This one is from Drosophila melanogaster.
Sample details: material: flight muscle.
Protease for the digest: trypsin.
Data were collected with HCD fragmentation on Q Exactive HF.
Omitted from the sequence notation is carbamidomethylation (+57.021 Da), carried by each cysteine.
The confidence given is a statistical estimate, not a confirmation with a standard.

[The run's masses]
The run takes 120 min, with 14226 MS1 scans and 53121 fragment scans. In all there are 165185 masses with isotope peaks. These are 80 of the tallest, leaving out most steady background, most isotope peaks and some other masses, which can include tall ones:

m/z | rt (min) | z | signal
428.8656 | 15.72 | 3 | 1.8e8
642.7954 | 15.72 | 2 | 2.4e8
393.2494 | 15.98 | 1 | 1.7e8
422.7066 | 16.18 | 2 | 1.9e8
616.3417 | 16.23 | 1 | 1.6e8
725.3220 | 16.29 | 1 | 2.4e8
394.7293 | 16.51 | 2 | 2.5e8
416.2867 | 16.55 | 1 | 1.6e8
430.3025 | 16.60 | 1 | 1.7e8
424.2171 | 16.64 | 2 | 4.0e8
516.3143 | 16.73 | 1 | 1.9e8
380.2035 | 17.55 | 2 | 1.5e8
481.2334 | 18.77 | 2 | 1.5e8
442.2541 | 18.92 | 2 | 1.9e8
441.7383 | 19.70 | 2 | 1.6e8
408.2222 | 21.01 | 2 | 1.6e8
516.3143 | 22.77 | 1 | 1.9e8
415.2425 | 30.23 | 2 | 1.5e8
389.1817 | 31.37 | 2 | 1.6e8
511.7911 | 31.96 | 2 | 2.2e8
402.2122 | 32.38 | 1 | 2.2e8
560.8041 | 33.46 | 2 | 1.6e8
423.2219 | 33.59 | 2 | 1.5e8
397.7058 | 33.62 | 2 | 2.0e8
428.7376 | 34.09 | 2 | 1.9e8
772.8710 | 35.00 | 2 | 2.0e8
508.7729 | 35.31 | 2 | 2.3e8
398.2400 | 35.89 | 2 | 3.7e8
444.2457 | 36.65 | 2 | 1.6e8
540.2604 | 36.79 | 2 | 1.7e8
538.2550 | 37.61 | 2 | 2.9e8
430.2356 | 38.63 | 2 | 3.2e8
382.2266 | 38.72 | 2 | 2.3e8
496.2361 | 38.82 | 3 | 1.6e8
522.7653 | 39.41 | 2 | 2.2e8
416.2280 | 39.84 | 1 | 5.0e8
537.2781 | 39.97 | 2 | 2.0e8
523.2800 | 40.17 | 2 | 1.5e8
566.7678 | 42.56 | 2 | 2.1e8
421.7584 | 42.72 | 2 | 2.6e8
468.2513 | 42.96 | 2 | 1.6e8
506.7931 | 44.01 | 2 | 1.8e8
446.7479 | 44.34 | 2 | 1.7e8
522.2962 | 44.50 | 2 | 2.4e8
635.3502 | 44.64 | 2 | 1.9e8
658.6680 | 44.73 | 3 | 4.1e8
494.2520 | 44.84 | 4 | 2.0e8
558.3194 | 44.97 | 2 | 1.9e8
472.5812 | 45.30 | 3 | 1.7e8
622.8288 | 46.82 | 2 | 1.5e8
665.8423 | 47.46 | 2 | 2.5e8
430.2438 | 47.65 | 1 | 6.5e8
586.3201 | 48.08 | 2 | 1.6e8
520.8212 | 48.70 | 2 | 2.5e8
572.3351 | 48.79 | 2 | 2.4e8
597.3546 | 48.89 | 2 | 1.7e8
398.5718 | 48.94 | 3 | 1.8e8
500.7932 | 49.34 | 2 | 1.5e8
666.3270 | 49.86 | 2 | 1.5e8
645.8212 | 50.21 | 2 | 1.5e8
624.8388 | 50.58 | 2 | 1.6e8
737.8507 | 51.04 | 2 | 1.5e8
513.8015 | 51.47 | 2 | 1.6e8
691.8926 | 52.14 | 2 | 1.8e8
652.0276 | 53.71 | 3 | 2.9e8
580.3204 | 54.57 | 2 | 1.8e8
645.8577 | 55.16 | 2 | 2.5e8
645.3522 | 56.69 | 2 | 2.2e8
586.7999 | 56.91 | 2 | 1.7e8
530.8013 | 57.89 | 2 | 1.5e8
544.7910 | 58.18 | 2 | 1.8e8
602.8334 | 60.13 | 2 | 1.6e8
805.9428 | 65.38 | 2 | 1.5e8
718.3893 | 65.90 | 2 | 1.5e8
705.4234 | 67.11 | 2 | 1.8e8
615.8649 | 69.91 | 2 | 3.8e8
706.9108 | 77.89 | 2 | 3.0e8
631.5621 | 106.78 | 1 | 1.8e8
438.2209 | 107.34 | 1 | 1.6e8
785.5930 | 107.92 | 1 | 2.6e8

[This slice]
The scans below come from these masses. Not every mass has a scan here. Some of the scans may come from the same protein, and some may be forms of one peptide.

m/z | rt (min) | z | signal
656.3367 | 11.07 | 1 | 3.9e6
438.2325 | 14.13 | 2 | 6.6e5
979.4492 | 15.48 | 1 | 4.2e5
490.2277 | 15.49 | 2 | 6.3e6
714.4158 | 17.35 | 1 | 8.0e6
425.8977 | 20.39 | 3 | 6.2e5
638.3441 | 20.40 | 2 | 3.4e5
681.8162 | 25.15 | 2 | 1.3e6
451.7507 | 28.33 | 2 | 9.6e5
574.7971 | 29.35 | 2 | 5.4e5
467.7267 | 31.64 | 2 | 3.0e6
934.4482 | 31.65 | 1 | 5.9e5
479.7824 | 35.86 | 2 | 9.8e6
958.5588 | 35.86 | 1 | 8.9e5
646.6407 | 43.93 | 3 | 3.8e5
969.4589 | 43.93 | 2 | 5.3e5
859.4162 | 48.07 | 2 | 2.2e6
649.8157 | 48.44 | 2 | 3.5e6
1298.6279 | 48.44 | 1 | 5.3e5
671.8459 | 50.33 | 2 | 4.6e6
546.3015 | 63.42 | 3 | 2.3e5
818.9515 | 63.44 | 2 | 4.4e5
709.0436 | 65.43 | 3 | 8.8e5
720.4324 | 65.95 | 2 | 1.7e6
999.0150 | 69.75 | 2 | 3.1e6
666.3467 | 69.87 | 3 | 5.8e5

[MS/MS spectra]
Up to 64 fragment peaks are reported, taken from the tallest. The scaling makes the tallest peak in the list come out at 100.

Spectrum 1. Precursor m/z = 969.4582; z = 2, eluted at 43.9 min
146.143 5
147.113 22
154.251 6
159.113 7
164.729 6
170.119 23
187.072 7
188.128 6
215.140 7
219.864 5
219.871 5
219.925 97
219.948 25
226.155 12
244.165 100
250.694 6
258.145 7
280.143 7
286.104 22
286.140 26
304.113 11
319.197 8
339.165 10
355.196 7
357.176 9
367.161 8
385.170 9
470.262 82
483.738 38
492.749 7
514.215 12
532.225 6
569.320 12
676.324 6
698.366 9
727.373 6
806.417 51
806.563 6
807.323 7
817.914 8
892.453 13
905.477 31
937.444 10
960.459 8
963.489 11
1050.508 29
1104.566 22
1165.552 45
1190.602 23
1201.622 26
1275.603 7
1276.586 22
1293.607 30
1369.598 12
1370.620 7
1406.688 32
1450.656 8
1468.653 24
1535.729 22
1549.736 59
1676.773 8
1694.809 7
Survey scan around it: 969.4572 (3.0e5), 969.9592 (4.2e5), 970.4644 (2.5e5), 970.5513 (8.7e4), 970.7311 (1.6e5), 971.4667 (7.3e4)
Interpreted peaks:
m/z 147.113: y1
m/z 226.155: y2-H2O
m/z 244.165: y2
m/z 286.104: b3-H2O
m/z 304.113: b3
m/z 355.196: y3-H2O
m/z 357.176: internal LQD
m/z 385.170: b4-H2O
m/z 470.262: y4
m/z 514.215: b5-H2O
m/z 532.225: b5
m/z 698.366: y6
m/z 892.453: y8
m/z 960.459: precursor-H2O++
m/z 963.489: y9
m/z 1165.552: y11
m/z 1275.603: y12-H2O
m/z 1276.586: y12-NH3
m/z 1293.607: y12
m/z 1369.598: b13
m/z 1406.688: y13
m/z 1450.656: b14-H2O
m/z 1468.653: b14
m/z 1535.729: y14
Putative peptide: ESSVELQDSAGHEVPEPK
ID confidence: firm, 99%

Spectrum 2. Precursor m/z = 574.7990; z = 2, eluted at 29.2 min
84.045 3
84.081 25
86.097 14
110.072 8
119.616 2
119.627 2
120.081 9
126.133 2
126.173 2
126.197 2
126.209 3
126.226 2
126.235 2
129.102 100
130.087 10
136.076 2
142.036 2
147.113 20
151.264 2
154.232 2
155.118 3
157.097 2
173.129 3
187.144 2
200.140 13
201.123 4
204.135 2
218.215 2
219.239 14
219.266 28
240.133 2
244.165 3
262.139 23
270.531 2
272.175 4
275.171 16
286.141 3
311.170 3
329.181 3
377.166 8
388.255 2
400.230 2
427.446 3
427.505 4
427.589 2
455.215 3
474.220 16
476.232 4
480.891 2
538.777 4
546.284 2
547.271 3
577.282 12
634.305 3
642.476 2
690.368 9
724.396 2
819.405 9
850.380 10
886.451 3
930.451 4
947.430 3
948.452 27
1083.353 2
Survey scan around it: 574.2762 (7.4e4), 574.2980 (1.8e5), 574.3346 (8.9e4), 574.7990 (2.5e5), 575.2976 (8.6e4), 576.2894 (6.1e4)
Interpreted peaks:
m/z 84.045: imm(E-H2O)
m/z 84.081: imm(K-NH3)
m/z 86.097: imm(L/I)
m/z 129.102: y1-H2O
m/z 130.087: y1-NH3
m/z 147.113: y1
m/z 200.140: b2
m/z 262.139: y2
m/z 311.170: b3-H2O
m/z 329.181: b3
m/z 377.166: y3
m/z 476.232: y4
m/z 538.777: y9++
m/z 577.282: y5
m/z 690.368: y6
m/z 819.405: y7
m/z 886.451: b8
m/z 948.452: y8
Putative peptide: AKEEITVDDK at M+1
ID confidence: firm, 99%

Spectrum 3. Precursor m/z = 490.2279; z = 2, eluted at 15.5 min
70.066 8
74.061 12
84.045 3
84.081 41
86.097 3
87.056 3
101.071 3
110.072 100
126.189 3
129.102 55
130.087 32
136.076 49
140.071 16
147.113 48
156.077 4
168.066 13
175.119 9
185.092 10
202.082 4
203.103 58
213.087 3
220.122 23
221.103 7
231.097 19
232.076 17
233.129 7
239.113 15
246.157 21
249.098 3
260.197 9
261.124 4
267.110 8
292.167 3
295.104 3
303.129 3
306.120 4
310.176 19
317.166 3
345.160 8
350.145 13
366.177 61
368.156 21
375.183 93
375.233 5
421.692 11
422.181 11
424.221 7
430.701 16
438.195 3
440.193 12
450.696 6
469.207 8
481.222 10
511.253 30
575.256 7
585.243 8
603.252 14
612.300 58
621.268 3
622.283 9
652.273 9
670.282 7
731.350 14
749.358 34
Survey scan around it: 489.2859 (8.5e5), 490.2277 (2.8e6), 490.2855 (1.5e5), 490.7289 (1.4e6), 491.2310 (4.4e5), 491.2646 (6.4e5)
Interpreted peaks:
m/z 74.061: a1
m/z 84.045: imm(E-H2O)
m/z 84.081: imm(K-NH3)
m/z 87.056: imm(N)
m/z 110.072: imm(H)
m/z 129.102: y1-H2O
m/z 130.087: y1-NH3
m/z 136.076: imm(Y)
m/z 147.113: y1
m/z 202.082: internal SN
m/z 203.103: a2
m/z 213.087: b2-H2O
m/z 221.103: internal HT-H2O
m/z 231.097: b2
m/z 239.113: internal HT
m/z 249.098: internal EH-H2O
m/z 267.110: internal EH
m/z 292.167: y2-H2O
m/z 303.129: internal TSN
m/z 310.176: y2
m/z 350.145: b3-H2O
m/z 366.177: y6-H2O++
m/z 368.156: b3
m/z 375.183: y6++
m/z 424.221: y3
m/z 430.701: y7-H2O++
m/z 440.193: internal HTSN
m/z 469.207: b4
m/z 481.222: precursor-H2O++
m/z 511.253: y4
m/z 612.300: y5
m/z 652.273: b6-H2O
m/z 670.282: b6
m/z 731.350: y6-H2O
m/z 749.358: y6
Putative peptide: TEHTSNYK
ID confidence: firm, 99%

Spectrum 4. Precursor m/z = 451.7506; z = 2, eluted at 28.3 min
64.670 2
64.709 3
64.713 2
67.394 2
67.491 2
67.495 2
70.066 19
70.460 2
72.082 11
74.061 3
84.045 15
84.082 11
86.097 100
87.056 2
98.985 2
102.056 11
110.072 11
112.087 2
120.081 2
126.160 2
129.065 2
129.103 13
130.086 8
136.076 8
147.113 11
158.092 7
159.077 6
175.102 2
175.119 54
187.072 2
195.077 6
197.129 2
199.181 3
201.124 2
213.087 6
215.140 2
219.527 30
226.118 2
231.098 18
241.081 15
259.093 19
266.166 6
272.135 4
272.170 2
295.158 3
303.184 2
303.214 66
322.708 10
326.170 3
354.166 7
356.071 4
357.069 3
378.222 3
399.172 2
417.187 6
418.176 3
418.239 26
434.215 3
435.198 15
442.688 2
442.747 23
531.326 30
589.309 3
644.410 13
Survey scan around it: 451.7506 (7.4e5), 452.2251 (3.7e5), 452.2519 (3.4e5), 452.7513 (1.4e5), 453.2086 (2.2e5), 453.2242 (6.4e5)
Interpreted peaks:
m/z 84.045: imm(E-H2O)
m/z 84.082: imm(K-NH3)
m/z 86.097: imm(L/I)
m/z 102.056: a1
m/z 112.087: imm(R-NH3)
m/z 158.092: y1-NH3
m/z 175.119: y1
m/z 231.098: a2
m/z 241.081: b2-H2O
m/z 259.093: b2
m/z 266.166: y4++
m/z 303.214: y2
m/z 322.708: y5++
m/z 354.166: b3-H2O
m/z 378.222: y6-H2O++
m/z 418.239: y3
m/z 442.747: precursor-H2O++
m/z 531.326: y4
m/z 644.410: y5
Putative peptide: EEILDKR
ID confidence: firm, 99%

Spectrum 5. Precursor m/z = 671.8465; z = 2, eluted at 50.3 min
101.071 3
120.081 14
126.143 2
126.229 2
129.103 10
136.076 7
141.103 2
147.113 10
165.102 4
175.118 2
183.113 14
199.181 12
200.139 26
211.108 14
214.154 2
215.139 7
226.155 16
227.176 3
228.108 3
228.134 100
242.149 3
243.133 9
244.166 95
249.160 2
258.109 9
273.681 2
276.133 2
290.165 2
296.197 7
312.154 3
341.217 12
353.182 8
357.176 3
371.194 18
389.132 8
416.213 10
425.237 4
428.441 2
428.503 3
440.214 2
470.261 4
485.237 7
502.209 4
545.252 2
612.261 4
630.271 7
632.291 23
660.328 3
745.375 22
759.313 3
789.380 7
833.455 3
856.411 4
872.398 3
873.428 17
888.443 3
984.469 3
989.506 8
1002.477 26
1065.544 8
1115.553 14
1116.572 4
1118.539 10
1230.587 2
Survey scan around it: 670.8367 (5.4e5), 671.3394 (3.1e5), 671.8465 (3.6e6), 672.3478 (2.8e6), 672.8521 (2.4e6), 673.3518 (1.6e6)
Interpreted peaks:
m/z 101.071: imm(Q)
m/z 129.103: y1-H2O
m/z 147.113: y1
m/z 200.139: a2
m/z 211.108: b2-NH3
m/z 214.154: internal QI-CO
m/z 215.139: internal IE-CO
m/z 226.155: y2-H2O
m/z 228.134: b2
m/z 242.149: internal QI
m/z 243.133: internal IE
m/z 244.166: y2
m/z 258.109: internal EQ
m/z 341.217: b3
m/z 353.182: internal IEQ-H2O
m/z 357.176: internal NIE
m/z 371.194: internal IEQ
m/z 389.132: internal SEGD
m/z 416.213: y4
m/z 470.261: b4
m/z 485.237: internal NIEQ
m/z 545.252: y5
m/z 632.291: y6
m/z 745.375: y7
m/z 856.411: y8-NH3
m/z 873.428: y8
m/z 984.469: y9-H2O
m/z 1002.477: y9
m/z 1115.553: y10
Putative peptide: INIEQISEGDPK
ID confidence: firm, 99%

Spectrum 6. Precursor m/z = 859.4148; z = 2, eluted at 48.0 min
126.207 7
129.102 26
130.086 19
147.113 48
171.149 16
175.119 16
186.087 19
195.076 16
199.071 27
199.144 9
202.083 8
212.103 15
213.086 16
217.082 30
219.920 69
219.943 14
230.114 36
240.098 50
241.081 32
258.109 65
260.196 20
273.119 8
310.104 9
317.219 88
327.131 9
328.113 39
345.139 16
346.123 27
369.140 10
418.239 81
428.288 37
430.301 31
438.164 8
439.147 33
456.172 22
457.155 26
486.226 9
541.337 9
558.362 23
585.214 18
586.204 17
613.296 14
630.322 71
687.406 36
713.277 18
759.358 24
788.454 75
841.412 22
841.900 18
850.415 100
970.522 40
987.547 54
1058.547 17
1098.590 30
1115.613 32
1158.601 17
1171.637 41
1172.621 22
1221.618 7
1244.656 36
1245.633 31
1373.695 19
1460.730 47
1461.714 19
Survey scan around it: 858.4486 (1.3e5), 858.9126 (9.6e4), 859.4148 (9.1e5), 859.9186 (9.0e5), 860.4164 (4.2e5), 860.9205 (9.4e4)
Interpreted peaks:
m/z 129.102: y1-H2O
m/z 130.086: y1-NH3
m/z 147.113: y1
m/z 199.071: internal ES-H2O
m/z 217.082: internal ES
m/z 230.114: a2
m/z 240.098: b2-H2O
m/z 241.081: b2-NH3
m/z 258.109: b2
m/z 260.196: y2
m/z 317.219: y3
m/z 327.131: b3-H2O
m/z 328.113: b3-NH3
m/z 345.139: b3
m/z 346.123: internal ESE
m/z 430.301: y4
m/z 456.172: b4-H2O
m/z 457.155: b4-NH3
m/z 541.337: y5-NH3
m/z 558.362: y5
m/z 585.214: b5-H2O
m/z 586.204: b5-NH3
m/z 687.406: y6
m/z 713.277: b6-H2O
m/z 788.454: y7
m/z 850.415: precursor-H2O++
m/z 970.522: y9-NH3
m/z 987.547: y9
m/z 1098.590: y10-NH3
m/z 1115.613: y10
m/z 1244.656: y11
m/z 1373.695: y12
m/z 1460.730: y13
Putative peptide: QESEEQQATEQIGLK
ID confidence: firm, 99%

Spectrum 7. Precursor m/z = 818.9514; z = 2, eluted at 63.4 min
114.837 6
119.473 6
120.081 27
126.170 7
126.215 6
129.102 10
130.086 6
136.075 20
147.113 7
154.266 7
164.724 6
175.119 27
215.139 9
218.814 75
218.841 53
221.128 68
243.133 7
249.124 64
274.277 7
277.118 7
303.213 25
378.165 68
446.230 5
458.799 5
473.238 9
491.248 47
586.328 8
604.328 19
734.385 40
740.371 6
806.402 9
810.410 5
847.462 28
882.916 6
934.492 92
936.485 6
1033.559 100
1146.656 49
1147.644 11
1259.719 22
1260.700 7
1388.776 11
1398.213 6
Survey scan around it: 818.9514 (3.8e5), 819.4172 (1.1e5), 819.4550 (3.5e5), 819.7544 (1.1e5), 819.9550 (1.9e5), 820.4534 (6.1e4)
Interpreted peaks:
m/z 120.081: imm(F)
m/z 129.102: y1-H2O
m/z 130.086: y1-NH3
m/z 147.113: y1
m/z 215.139: internal EL-CO
m/z 221.128: a2
m/z 243.133: internal EL
m/z 249.124: b2
m/z 277.118: internal FE
m/z 303.213: y2
m/z 378.165: b3
m/z 473.238: b4-H2O
m/z 491.248: b4
m/z 586.328: b5-H2O
m/z 604.328: b5
m/z 734.385: y6
m/z 847.462: y7
m/z 934.492: y8
m/z 1033.559: y9
m/z 1146.656: y10
m/z 1259.719: y11
m/z 1388.776: y12
Putative peptide: TFELLVSLSQTDRK
ID confidence: firm, 99%

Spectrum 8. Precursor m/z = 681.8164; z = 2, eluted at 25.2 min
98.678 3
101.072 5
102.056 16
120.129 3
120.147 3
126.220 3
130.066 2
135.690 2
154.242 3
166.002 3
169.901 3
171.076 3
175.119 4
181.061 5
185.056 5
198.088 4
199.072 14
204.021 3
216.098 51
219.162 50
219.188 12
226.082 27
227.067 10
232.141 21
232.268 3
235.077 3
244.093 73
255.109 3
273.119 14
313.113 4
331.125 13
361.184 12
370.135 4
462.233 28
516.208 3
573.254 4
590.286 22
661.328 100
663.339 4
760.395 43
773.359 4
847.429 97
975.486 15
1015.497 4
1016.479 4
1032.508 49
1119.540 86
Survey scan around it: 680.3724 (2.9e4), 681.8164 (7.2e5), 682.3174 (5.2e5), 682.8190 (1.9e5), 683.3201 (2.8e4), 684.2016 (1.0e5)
Interpreted peaks:
m/z 101.072: imm(Q)
m/z 102.056: imm(E)
m/z 175.119: y1
m/z 216.098: a2
m/z 226.082: b2-H2O
m/z 227.067: b2-NH3
m/z 232.141: y2
m/z 244.093: b2
m/z 255.109: internal SGQ-H2O
m/z 273.119: internal SGQ
m/z 313.113: b3-H2O
m/z 331.125: b3
m/z 361.184: y3
m/z 370.135: b4-H2O
m/z 462.233: y4
m/z 516.208: b5
m/z 590.286: y5
m/z 661.328: y6
m/z 760.395: y7
m/z 847.429: y8
m/z 975.486: y9
m/z 1032.508: y10
m/z 1119.540: y11
Putative peptide: NESGQSVAQTEGR
ID confidence: firm, 99%

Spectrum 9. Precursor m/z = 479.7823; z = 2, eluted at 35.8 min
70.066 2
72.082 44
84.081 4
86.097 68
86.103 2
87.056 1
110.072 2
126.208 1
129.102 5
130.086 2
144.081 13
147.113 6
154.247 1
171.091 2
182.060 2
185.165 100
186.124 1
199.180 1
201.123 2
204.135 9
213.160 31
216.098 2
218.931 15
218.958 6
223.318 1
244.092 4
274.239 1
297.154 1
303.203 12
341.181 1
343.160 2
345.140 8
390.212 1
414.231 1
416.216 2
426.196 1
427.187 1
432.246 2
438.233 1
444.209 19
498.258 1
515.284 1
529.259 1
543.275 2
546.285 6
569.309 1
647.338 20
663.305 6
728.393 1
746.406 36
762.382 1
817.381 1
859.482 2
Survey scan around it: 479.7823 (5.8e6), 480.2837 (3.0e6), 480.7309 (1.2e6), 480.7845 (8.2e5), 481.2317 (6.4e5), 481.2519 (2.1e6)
Interpreted peaks:
m/z 72.082: imm(V)
m/z 84.081: imm(K-NH3)
m/z 86.097: imm(L/I)
m/z 87.056: imm(N)
m/z 129.102: y1-H2O
m/z 130.086: y1-NH3
m/z 147.113: y1
m/z 185.165: a2
m/z 186.124: y2-H2O
m/z 201.123: internal VT
m/z 204.135: y2
m/z 213.160: b2
m/z 216.098: internal TN
m/z 244.092: internal NE
m/z 303.203: y3
m/z 343.160: internal NEV
m/z 345.140: internal TNE
m/z 414.231: y4-H2O
m/z 432.246: y4
m/z 444.209: internal VTNE
m/z 529.259: y5-NH3
m/z 546.285: y5
m/z 647.338: y6
m/z 728.393: y7-H2O
m/z 746.406: y7
m/z 859.482: y8
Putative peptide: VIVTNEVGK
ID confidence: firm, 99%

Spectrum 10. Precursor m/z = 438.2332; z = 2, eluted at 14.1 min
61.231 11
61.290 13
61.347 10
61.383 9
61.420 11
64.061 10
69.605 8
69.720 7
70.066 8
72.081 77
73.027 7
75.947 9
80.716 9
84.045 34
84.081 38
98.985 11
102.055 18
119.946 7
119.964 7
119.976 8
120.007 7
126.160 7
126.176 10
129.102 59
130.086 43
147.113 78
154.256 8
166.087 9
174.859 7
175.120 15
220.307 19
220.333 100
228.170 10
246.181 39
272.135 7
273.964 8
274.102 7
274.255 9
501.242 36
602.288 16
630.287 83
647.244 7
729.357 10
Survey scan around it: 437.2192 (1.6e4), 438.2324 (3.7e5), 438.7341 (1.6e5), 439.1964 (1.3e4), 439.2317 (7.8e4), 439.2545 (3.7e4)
Interpreted peaks:
m/z 72.081: imm(V)
m/z 84.045: imm(E-H2O)
m/z 84.081: imm(K-NH3)
m/z 102.055: imm(E)
m/z 129.102: y1-H2O
m/z 130.086: y1-NH3
m/z 147.113: y1
m/z 228.170: y2-H2O
m/z 246.181: y2
m/z 272.135: b2
m/z 501.242: b4
m/z 602.288: a5
m/z 630.287: b5
m/z 729.357: b6
Putative peptide: RDTQEVK
ID confidence: tentative, 50%
Next best: another sequence or form (tentative, 50%)

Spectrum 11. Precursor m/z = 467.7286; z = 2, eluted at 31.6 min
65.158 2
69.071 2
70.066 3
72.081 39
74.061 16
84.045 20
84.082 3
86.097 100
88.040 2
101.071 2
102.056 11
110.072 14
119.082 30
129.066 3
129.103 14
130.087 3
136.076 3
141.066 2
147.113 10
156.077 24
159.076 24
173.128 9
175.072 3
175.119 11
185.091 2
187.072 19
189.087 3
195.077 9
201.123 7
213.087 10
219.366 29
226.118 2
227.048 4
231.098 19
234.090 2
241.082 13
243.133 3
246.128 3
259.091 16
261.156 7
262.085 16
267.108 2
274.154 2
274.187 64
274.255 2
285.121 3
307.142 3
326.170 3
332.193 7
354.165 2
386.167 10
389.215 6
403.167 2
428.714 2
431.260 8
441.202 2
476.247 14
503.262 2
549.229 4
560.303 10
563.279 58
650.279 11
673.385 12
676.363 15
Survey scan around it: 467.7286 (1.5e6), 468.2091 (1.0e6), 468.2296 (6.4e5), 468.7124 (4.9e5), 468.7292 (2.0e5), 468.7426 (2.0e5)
Interpreted peaks:
m/z 72.081: imm(V)
m/z 84.045: imm(E-H2O)
m/z 86.097: imm(L/I)
m/z 88.040: imm(D)
m/z 102.056: a1
m/z 173.128: internal IS-CO
m/z 175.072: internal SS
m/z 175.119: y1
m/z 201.123: internal IS
m/z 231.098: a2
m/z 241.082: b2-H2O
m/z 243.133: internal EI
m/z 259.091: b2
m/z 274.187: y2
m/z 354.165: b3-H2O
m/z 389.215: y3
m/z 441.202: b4-H2O
m/z 476.247: y4
m/z 563.279: y5
m/z 676.363: y6
Putative peptide: EEISSDVR
ID confidence: firm, 99%
Likely co-fragmented peptide: TCLEVANK [z=2] - y1 147.113, y2 261.156, b2 262.085, y3 332.193, y4 431.260, y5 560.303, y6 673.385

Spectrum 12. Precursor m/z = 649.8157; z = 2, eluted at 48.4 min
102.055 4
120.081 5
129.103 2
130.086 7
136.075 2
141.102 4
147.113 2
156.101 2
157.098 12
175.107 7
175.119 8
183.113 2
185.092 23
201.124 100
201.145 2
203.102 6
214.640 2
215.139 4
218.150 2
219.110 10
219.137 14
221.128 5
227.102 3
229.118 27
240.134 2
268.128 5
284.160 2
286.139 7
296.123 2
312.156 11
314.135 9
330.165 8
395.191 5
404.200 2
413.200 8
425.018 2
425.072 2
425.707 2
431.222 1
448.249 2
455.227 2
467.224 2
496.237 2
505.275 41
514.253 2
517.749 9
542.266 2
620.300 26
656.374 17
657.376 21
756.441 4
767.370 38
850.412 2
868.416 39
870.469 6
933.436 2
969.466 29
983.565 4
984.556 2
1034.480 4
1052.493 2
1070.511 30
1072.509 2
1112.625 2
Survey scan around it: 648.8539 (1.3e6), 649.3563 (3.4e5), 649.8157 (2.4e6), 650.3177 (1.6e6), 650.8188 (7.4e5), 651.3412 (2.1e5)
Interpreted peaks:
m/z 120.081: imm(F)
m/z 175.107: internal TT-CO
m/z 175.119: y1
m/z 185.092: internal TT-H2O
m/z 201.124: a2
m/z 203.102: internal TT
m/z 215.139: internal IT
m/z 229.118: b2
m/z 312.156: b3-H2O
m/z 330.165: b3
m/z 413.200: b4-H2O
m/z 425.707: y8-H2O++
m/z 448.249: y4
m/z 505.275: y5
m/z 514.253: b5-H2O
m/z 620.300: y6
m/z 767.370: y7
m/z 850.412: y8-H2O
m/z 868.416: y8
m/z 969.466: y9
m/z 1052.493: y10-H2O
m/z 1070.511: y10
Putative peptide: DITTTFDGTTAR
ID confidence: firm, 99%

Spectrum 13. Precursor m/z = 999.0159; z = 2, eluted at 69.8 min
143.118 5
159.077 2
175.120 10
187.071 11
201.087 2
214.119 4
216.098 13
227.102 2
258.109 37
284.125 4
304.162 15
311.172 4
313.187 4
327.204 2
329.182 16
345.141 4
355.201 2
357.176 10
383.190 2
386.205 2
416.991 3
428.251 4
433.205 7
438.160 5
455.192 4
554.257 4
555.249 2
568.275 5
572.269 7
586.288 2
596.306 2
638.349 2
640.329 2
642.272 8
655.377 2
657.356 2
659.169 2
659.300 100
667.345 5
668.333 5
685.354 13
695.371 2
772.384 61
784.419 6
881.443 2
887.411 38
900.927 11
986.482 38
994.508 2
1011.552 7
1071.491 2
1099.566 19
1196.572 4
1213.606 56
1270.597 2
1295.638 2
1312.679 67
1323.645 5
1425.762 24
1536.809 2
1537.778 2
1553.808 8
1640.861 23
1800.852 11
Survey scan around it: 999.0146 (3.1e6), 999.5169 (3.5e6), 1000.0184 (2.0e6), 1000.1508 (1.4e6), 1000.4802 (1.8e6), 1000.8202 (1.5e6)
Interpreted peaks:
m/z 159.077: a2
m/z 175.120: y1
m/z 187.071: b2
m/z 201.087: internal EA
m/z 214.119: internal VN
m/z 216.098: internal SQ
m/z 227.102: internal PE
m/z 258.109: b3
m/z 304.162: y2
m/z 327.204: internal IVN
m/z 329.182: a4
m/z 357.176: b4
m/z 386.205: internal AVSQ
m/z 428.251: internal VSQI
m/z 433.205: y3
m/z 554.257: b6-H2O
m/z 572.269: b6
m/z 642.272: y5-NH3
m/z 657.356: a7
m/z 659.300: y5
m/z 667.345: b7-H2O
m/z 668.333: b7-NH3
m/z 685.354: b7
m/z 772.384: y6
m/z 784.419: b8
m/z 881.443: b9-NH3
m/z 887.411: y7
m/z 986.482: y8
m/z 1011.552: b10
m/z 1099.566: y9
m/z 1196.572: y10-NH3
m/z 1213.606: y10
m/z 1295.638: y11-NH3
m/z 1312.679: y11
m/z 1425.762: y12
m/z 1553.808: y13
m/z 1640.861: y14
Putative peptide: GEAVSQIVNLVDIPEEER
ID confidence: firm, 99%

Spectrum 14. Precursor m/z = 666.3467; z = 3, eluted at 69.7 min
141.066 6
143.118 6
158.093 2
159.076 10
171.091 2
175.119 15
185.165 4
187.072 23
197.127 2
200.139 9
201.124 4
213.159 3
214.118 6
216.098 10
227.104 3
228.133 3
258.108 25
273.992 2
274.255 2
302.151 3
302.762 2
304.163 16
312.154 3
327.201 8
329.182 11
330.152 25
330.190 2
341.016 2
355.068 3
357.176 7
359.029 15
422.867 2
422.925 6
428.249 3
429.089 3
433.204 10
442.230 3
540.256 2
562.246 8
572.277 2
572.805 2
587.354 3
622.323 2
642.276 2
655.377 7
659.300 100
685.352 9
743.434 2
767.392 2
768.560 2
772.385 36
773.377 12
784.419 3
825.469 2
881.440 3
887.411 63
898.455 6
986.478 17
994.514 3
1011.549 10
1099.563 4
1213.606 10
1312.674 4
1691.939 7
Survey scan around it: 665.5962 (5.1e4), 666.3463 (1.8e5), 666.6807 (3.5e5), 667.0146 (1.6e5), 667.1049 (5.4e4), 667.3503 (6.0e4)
The same neutral mass as scan 13, in a different charge state and at about the same time. The peaks in common include scan 13's y3, y5, y6, y7, y8, y9, y10 and y11.
Interpreted peaks:
m/z 158.093: y1-NH3
m/z 159.076: a2
m/z 175.119: y1
m/z 185.165: internal IV-CO
m/z 187.072: b2
m/z 200.139: internal NL-CO
m/z 213.159: internal IV
m/z 214.118: internal VN
m/z 216.098: internal SQ
m/z 227.104: internal PE
m/z 228.133: internal NL
m/z 258.108: b3
m/z 304.163: y2
m/z 327.201: internal IVN
m/z 329.182: a4
m/z 330.152: y5++
m/z 357.176: b4
m/z 428.249: internal VSQI
m/z 433.204: y3
m/z 442.230: internal NLVD
m/z 562.246: y4
m/z 642.276: y5-NH3
m/z 659.300: y5
m/z 685.352: b7
m/z 767.392: b8-NH3
m/z 772.385: y6
m/z 784.419: b8
m/z 881.440: b9-NH3
m/z 887.411: y7
m/z 898.455: b9
m/z 986.478: y8
m/z 994.514: b10-NH3
m/z 1011.549: b10
m/z 1099.563: y9
m/z 1213.606: y10
m/z 1312.674: y11
Putative peptide: GEAVSQIVNLVDIPEEER
ID confidence: firm, 99%

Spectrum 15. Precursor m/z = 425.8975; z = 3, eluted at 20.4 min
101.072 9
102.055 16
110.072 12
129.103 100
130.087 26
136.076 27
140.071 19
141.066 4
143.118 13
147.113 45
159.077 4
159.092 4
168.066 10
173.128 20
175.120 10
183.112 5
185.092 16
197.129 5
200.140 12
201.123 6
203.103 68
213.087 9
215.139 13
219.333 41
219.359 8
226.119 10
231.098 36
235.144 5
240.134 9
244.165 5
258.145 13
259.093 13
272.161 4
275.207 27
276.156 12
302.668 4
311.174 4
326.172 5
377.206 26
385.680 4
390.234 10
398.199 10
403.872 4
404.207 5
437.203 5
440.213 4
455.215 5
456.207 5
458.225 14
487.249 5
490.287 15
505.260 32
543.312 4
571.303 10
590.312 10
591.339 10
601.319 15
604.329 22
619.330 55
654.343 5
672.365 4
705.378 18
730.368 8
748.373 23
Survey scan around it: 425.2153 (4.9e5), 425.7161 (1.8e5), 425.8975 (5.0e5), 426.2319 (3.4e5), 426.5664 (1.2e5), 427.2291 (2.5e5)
Interpreted peaks:
m/z 102.055: imm(E)
m/z 129.103: y1-H2O
m/z 130.087: y1-NH3
m/z 147.113: y1
m/z 183.112: b2-NH3
m/z 200.140: b2
m/z 275.207: y2
m/z 302.668: y5++
m/z 311.174: b3-H2O
m/z 377.206: b7-H2O++
m/z 390.234: y3
m/z 440.213: b4-H2O
m/z 458.225: b4
m/z 487.249: y4-H2O
m/z 505.260: y4
m/z 543.312: a5
m/z 571.303: b5
m/z 604.329: y5
m/z 654.343: b6-H2O
m/z 705.378: y6
Putative peptide: AKEEITVDDKK
ID confidence: firm, 99%

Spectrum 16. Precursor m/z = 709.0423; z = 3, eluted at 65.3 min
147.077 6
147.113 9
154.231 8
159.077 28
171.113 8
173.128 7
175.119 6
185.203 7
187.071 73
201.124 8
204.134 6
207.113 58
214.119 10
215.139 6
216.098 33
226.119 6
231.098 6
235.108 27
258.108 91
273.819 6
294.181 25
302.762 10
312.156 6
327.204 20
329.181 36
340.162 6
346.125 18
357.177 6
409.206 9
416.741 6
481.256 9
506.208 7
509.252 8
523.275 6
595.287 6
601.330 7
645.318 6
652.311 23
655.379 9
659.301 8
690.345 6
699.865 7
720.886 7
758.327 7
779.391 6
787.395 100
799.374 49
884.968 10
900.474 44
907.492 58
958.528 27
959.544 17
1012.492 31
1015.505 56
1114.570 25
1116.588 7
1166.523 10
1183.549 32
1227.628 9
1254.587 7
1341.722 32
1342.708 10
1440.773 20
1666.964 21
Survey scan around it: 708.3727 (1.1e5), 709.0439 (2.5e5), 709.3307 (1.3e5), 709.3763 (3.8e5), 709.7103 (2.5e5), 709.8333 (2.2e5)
Against scan 14, the neutral mass is about 128.09 Da heavier. Shared peaks include that scan's b2, b3 and b4. Shifted by that mass: that scan's y4 to 690.345 (y5 here), y5 to 787.395 (y6 here), y6 to 900.474 (y7 here), y7 to 1015.505 (y8 here), y8 to 1114.570 (y9 here).
Interpreted peaks:
m/z 147.113: y1
m/z 159.077: a2
m/z 171.113: internal AV
m/z 187.071: b2
m/z 214.119: internal VN
m/z 216.098: internal SQ
m/z 258.108: b3
m/z 327.204: internal IVN
m/z 329.181: a4
m/z 357.177: b4
m/z 690.345: y5
m/z 720.886: y12++
m/z 787.395: y6
m/z 884.968: y15++
m/z 900.474: y7
m/z 1015.505: y8
m/z 1114.570: y9
m/z 1440.773: y12
Putative peptide: GEAVSQIVNLVDIPEEERK
ID confidence: firm, 99%

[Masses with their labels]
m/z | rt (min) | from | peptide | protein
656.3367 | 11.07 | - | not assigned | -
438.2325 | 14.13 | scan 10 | RDTQEVK (only a guess) | Bent, isoform I (L0MN91), if the peptide is right
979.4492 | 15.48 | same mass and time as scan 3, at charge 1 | TEHTSNYK | Bent, isoform I (L0MN91)
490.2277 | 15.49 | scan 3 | TEHTSNYK | Bent, isoform I (L0MN91)
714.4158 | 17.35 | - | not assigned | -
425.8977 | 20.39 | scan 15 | AKEEITVDDKK | Bent, isoform I (L0MN91)
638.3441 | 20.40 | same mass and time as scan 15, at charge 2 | AKEEITVDDKK | Bent, isoform I (L0MN91)
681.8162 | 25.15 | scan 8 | NESGQSVAQTEGR | Bent, isoform I (L0MN91)
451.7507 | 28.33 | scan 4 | EEILDKR | Bent, isoform I (L0MN91)
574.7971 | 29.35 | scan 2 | AKEEITVDDK at M+1 | Bent, isoform I (L0MN91)
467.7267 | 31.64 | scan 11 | EEISSDVR | Bent, isoform I (L0MN91)
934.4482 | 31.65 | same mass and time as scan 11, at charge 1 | EEISSDVR | Bent, isoform I (L0MN91)
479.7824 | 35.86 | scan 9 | VIVTNEVGK | Bent, isoform I (L0MN91)
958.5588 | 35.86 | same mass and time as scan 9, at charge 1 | VIVTNEVGK | Bent, isoform I (L0MN91)
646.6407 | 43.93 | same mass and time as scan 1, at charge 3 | ESSVELQDSAGHEVPEPK | Bent, isoform I (L0MN91)
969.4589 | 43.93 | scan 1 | ESSVELQDSAGHEVPEPK | Bent, isoform I (L0MN91)
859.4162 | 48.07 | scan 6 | QESEEQQATEQIGLK | Bent, isoform I (L0MN91)
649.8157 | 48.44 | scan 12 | DITTTFDGTTAR | Bent, isoform I (L0MN91)
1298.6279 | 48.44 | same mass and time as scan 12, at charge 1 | DITTTFDGTTAR | Bent, isoform I (L0MN91)
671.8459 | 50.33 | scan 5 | INIEQISEGDPK | Bent, isoform I (L0MN91)
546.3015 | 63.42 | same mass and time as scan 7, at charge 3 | TFELLVSLSQTDRK | Bent, isoform I (L0MN91)
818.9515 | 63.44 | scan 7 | TFELLVSLSQTDRK | Bent, isoform I (L0MN91)
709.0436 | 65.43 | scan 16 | GEAVSQIVNLVDIPEEERK | Bent, isoform I (L0MN91)
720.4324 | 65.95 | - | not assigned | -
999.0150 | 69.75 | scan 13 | GEAVSQIVNLVDIPEEER | Bent, isoform I (L0MN91)
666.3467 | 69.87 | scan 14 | GEAVSQIVNLVDIPEEER | Bent, isoform I (L0MN91)

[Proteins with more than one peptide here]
- Scans 1, 2, 3, 4, 5, 6, 7, 8, 9, 11, 12, 13, 14, 15 and 16: 14 peptides of Bent, isoform I (bt, L0MN91). These scans cover residues 727-745, 765-778, 795-806, 814-830, 872-896, 903-909, 916-933, 977-991, 1004-1011 and 1018-1028 of its 8866 residues. Scan 10 may belong here too.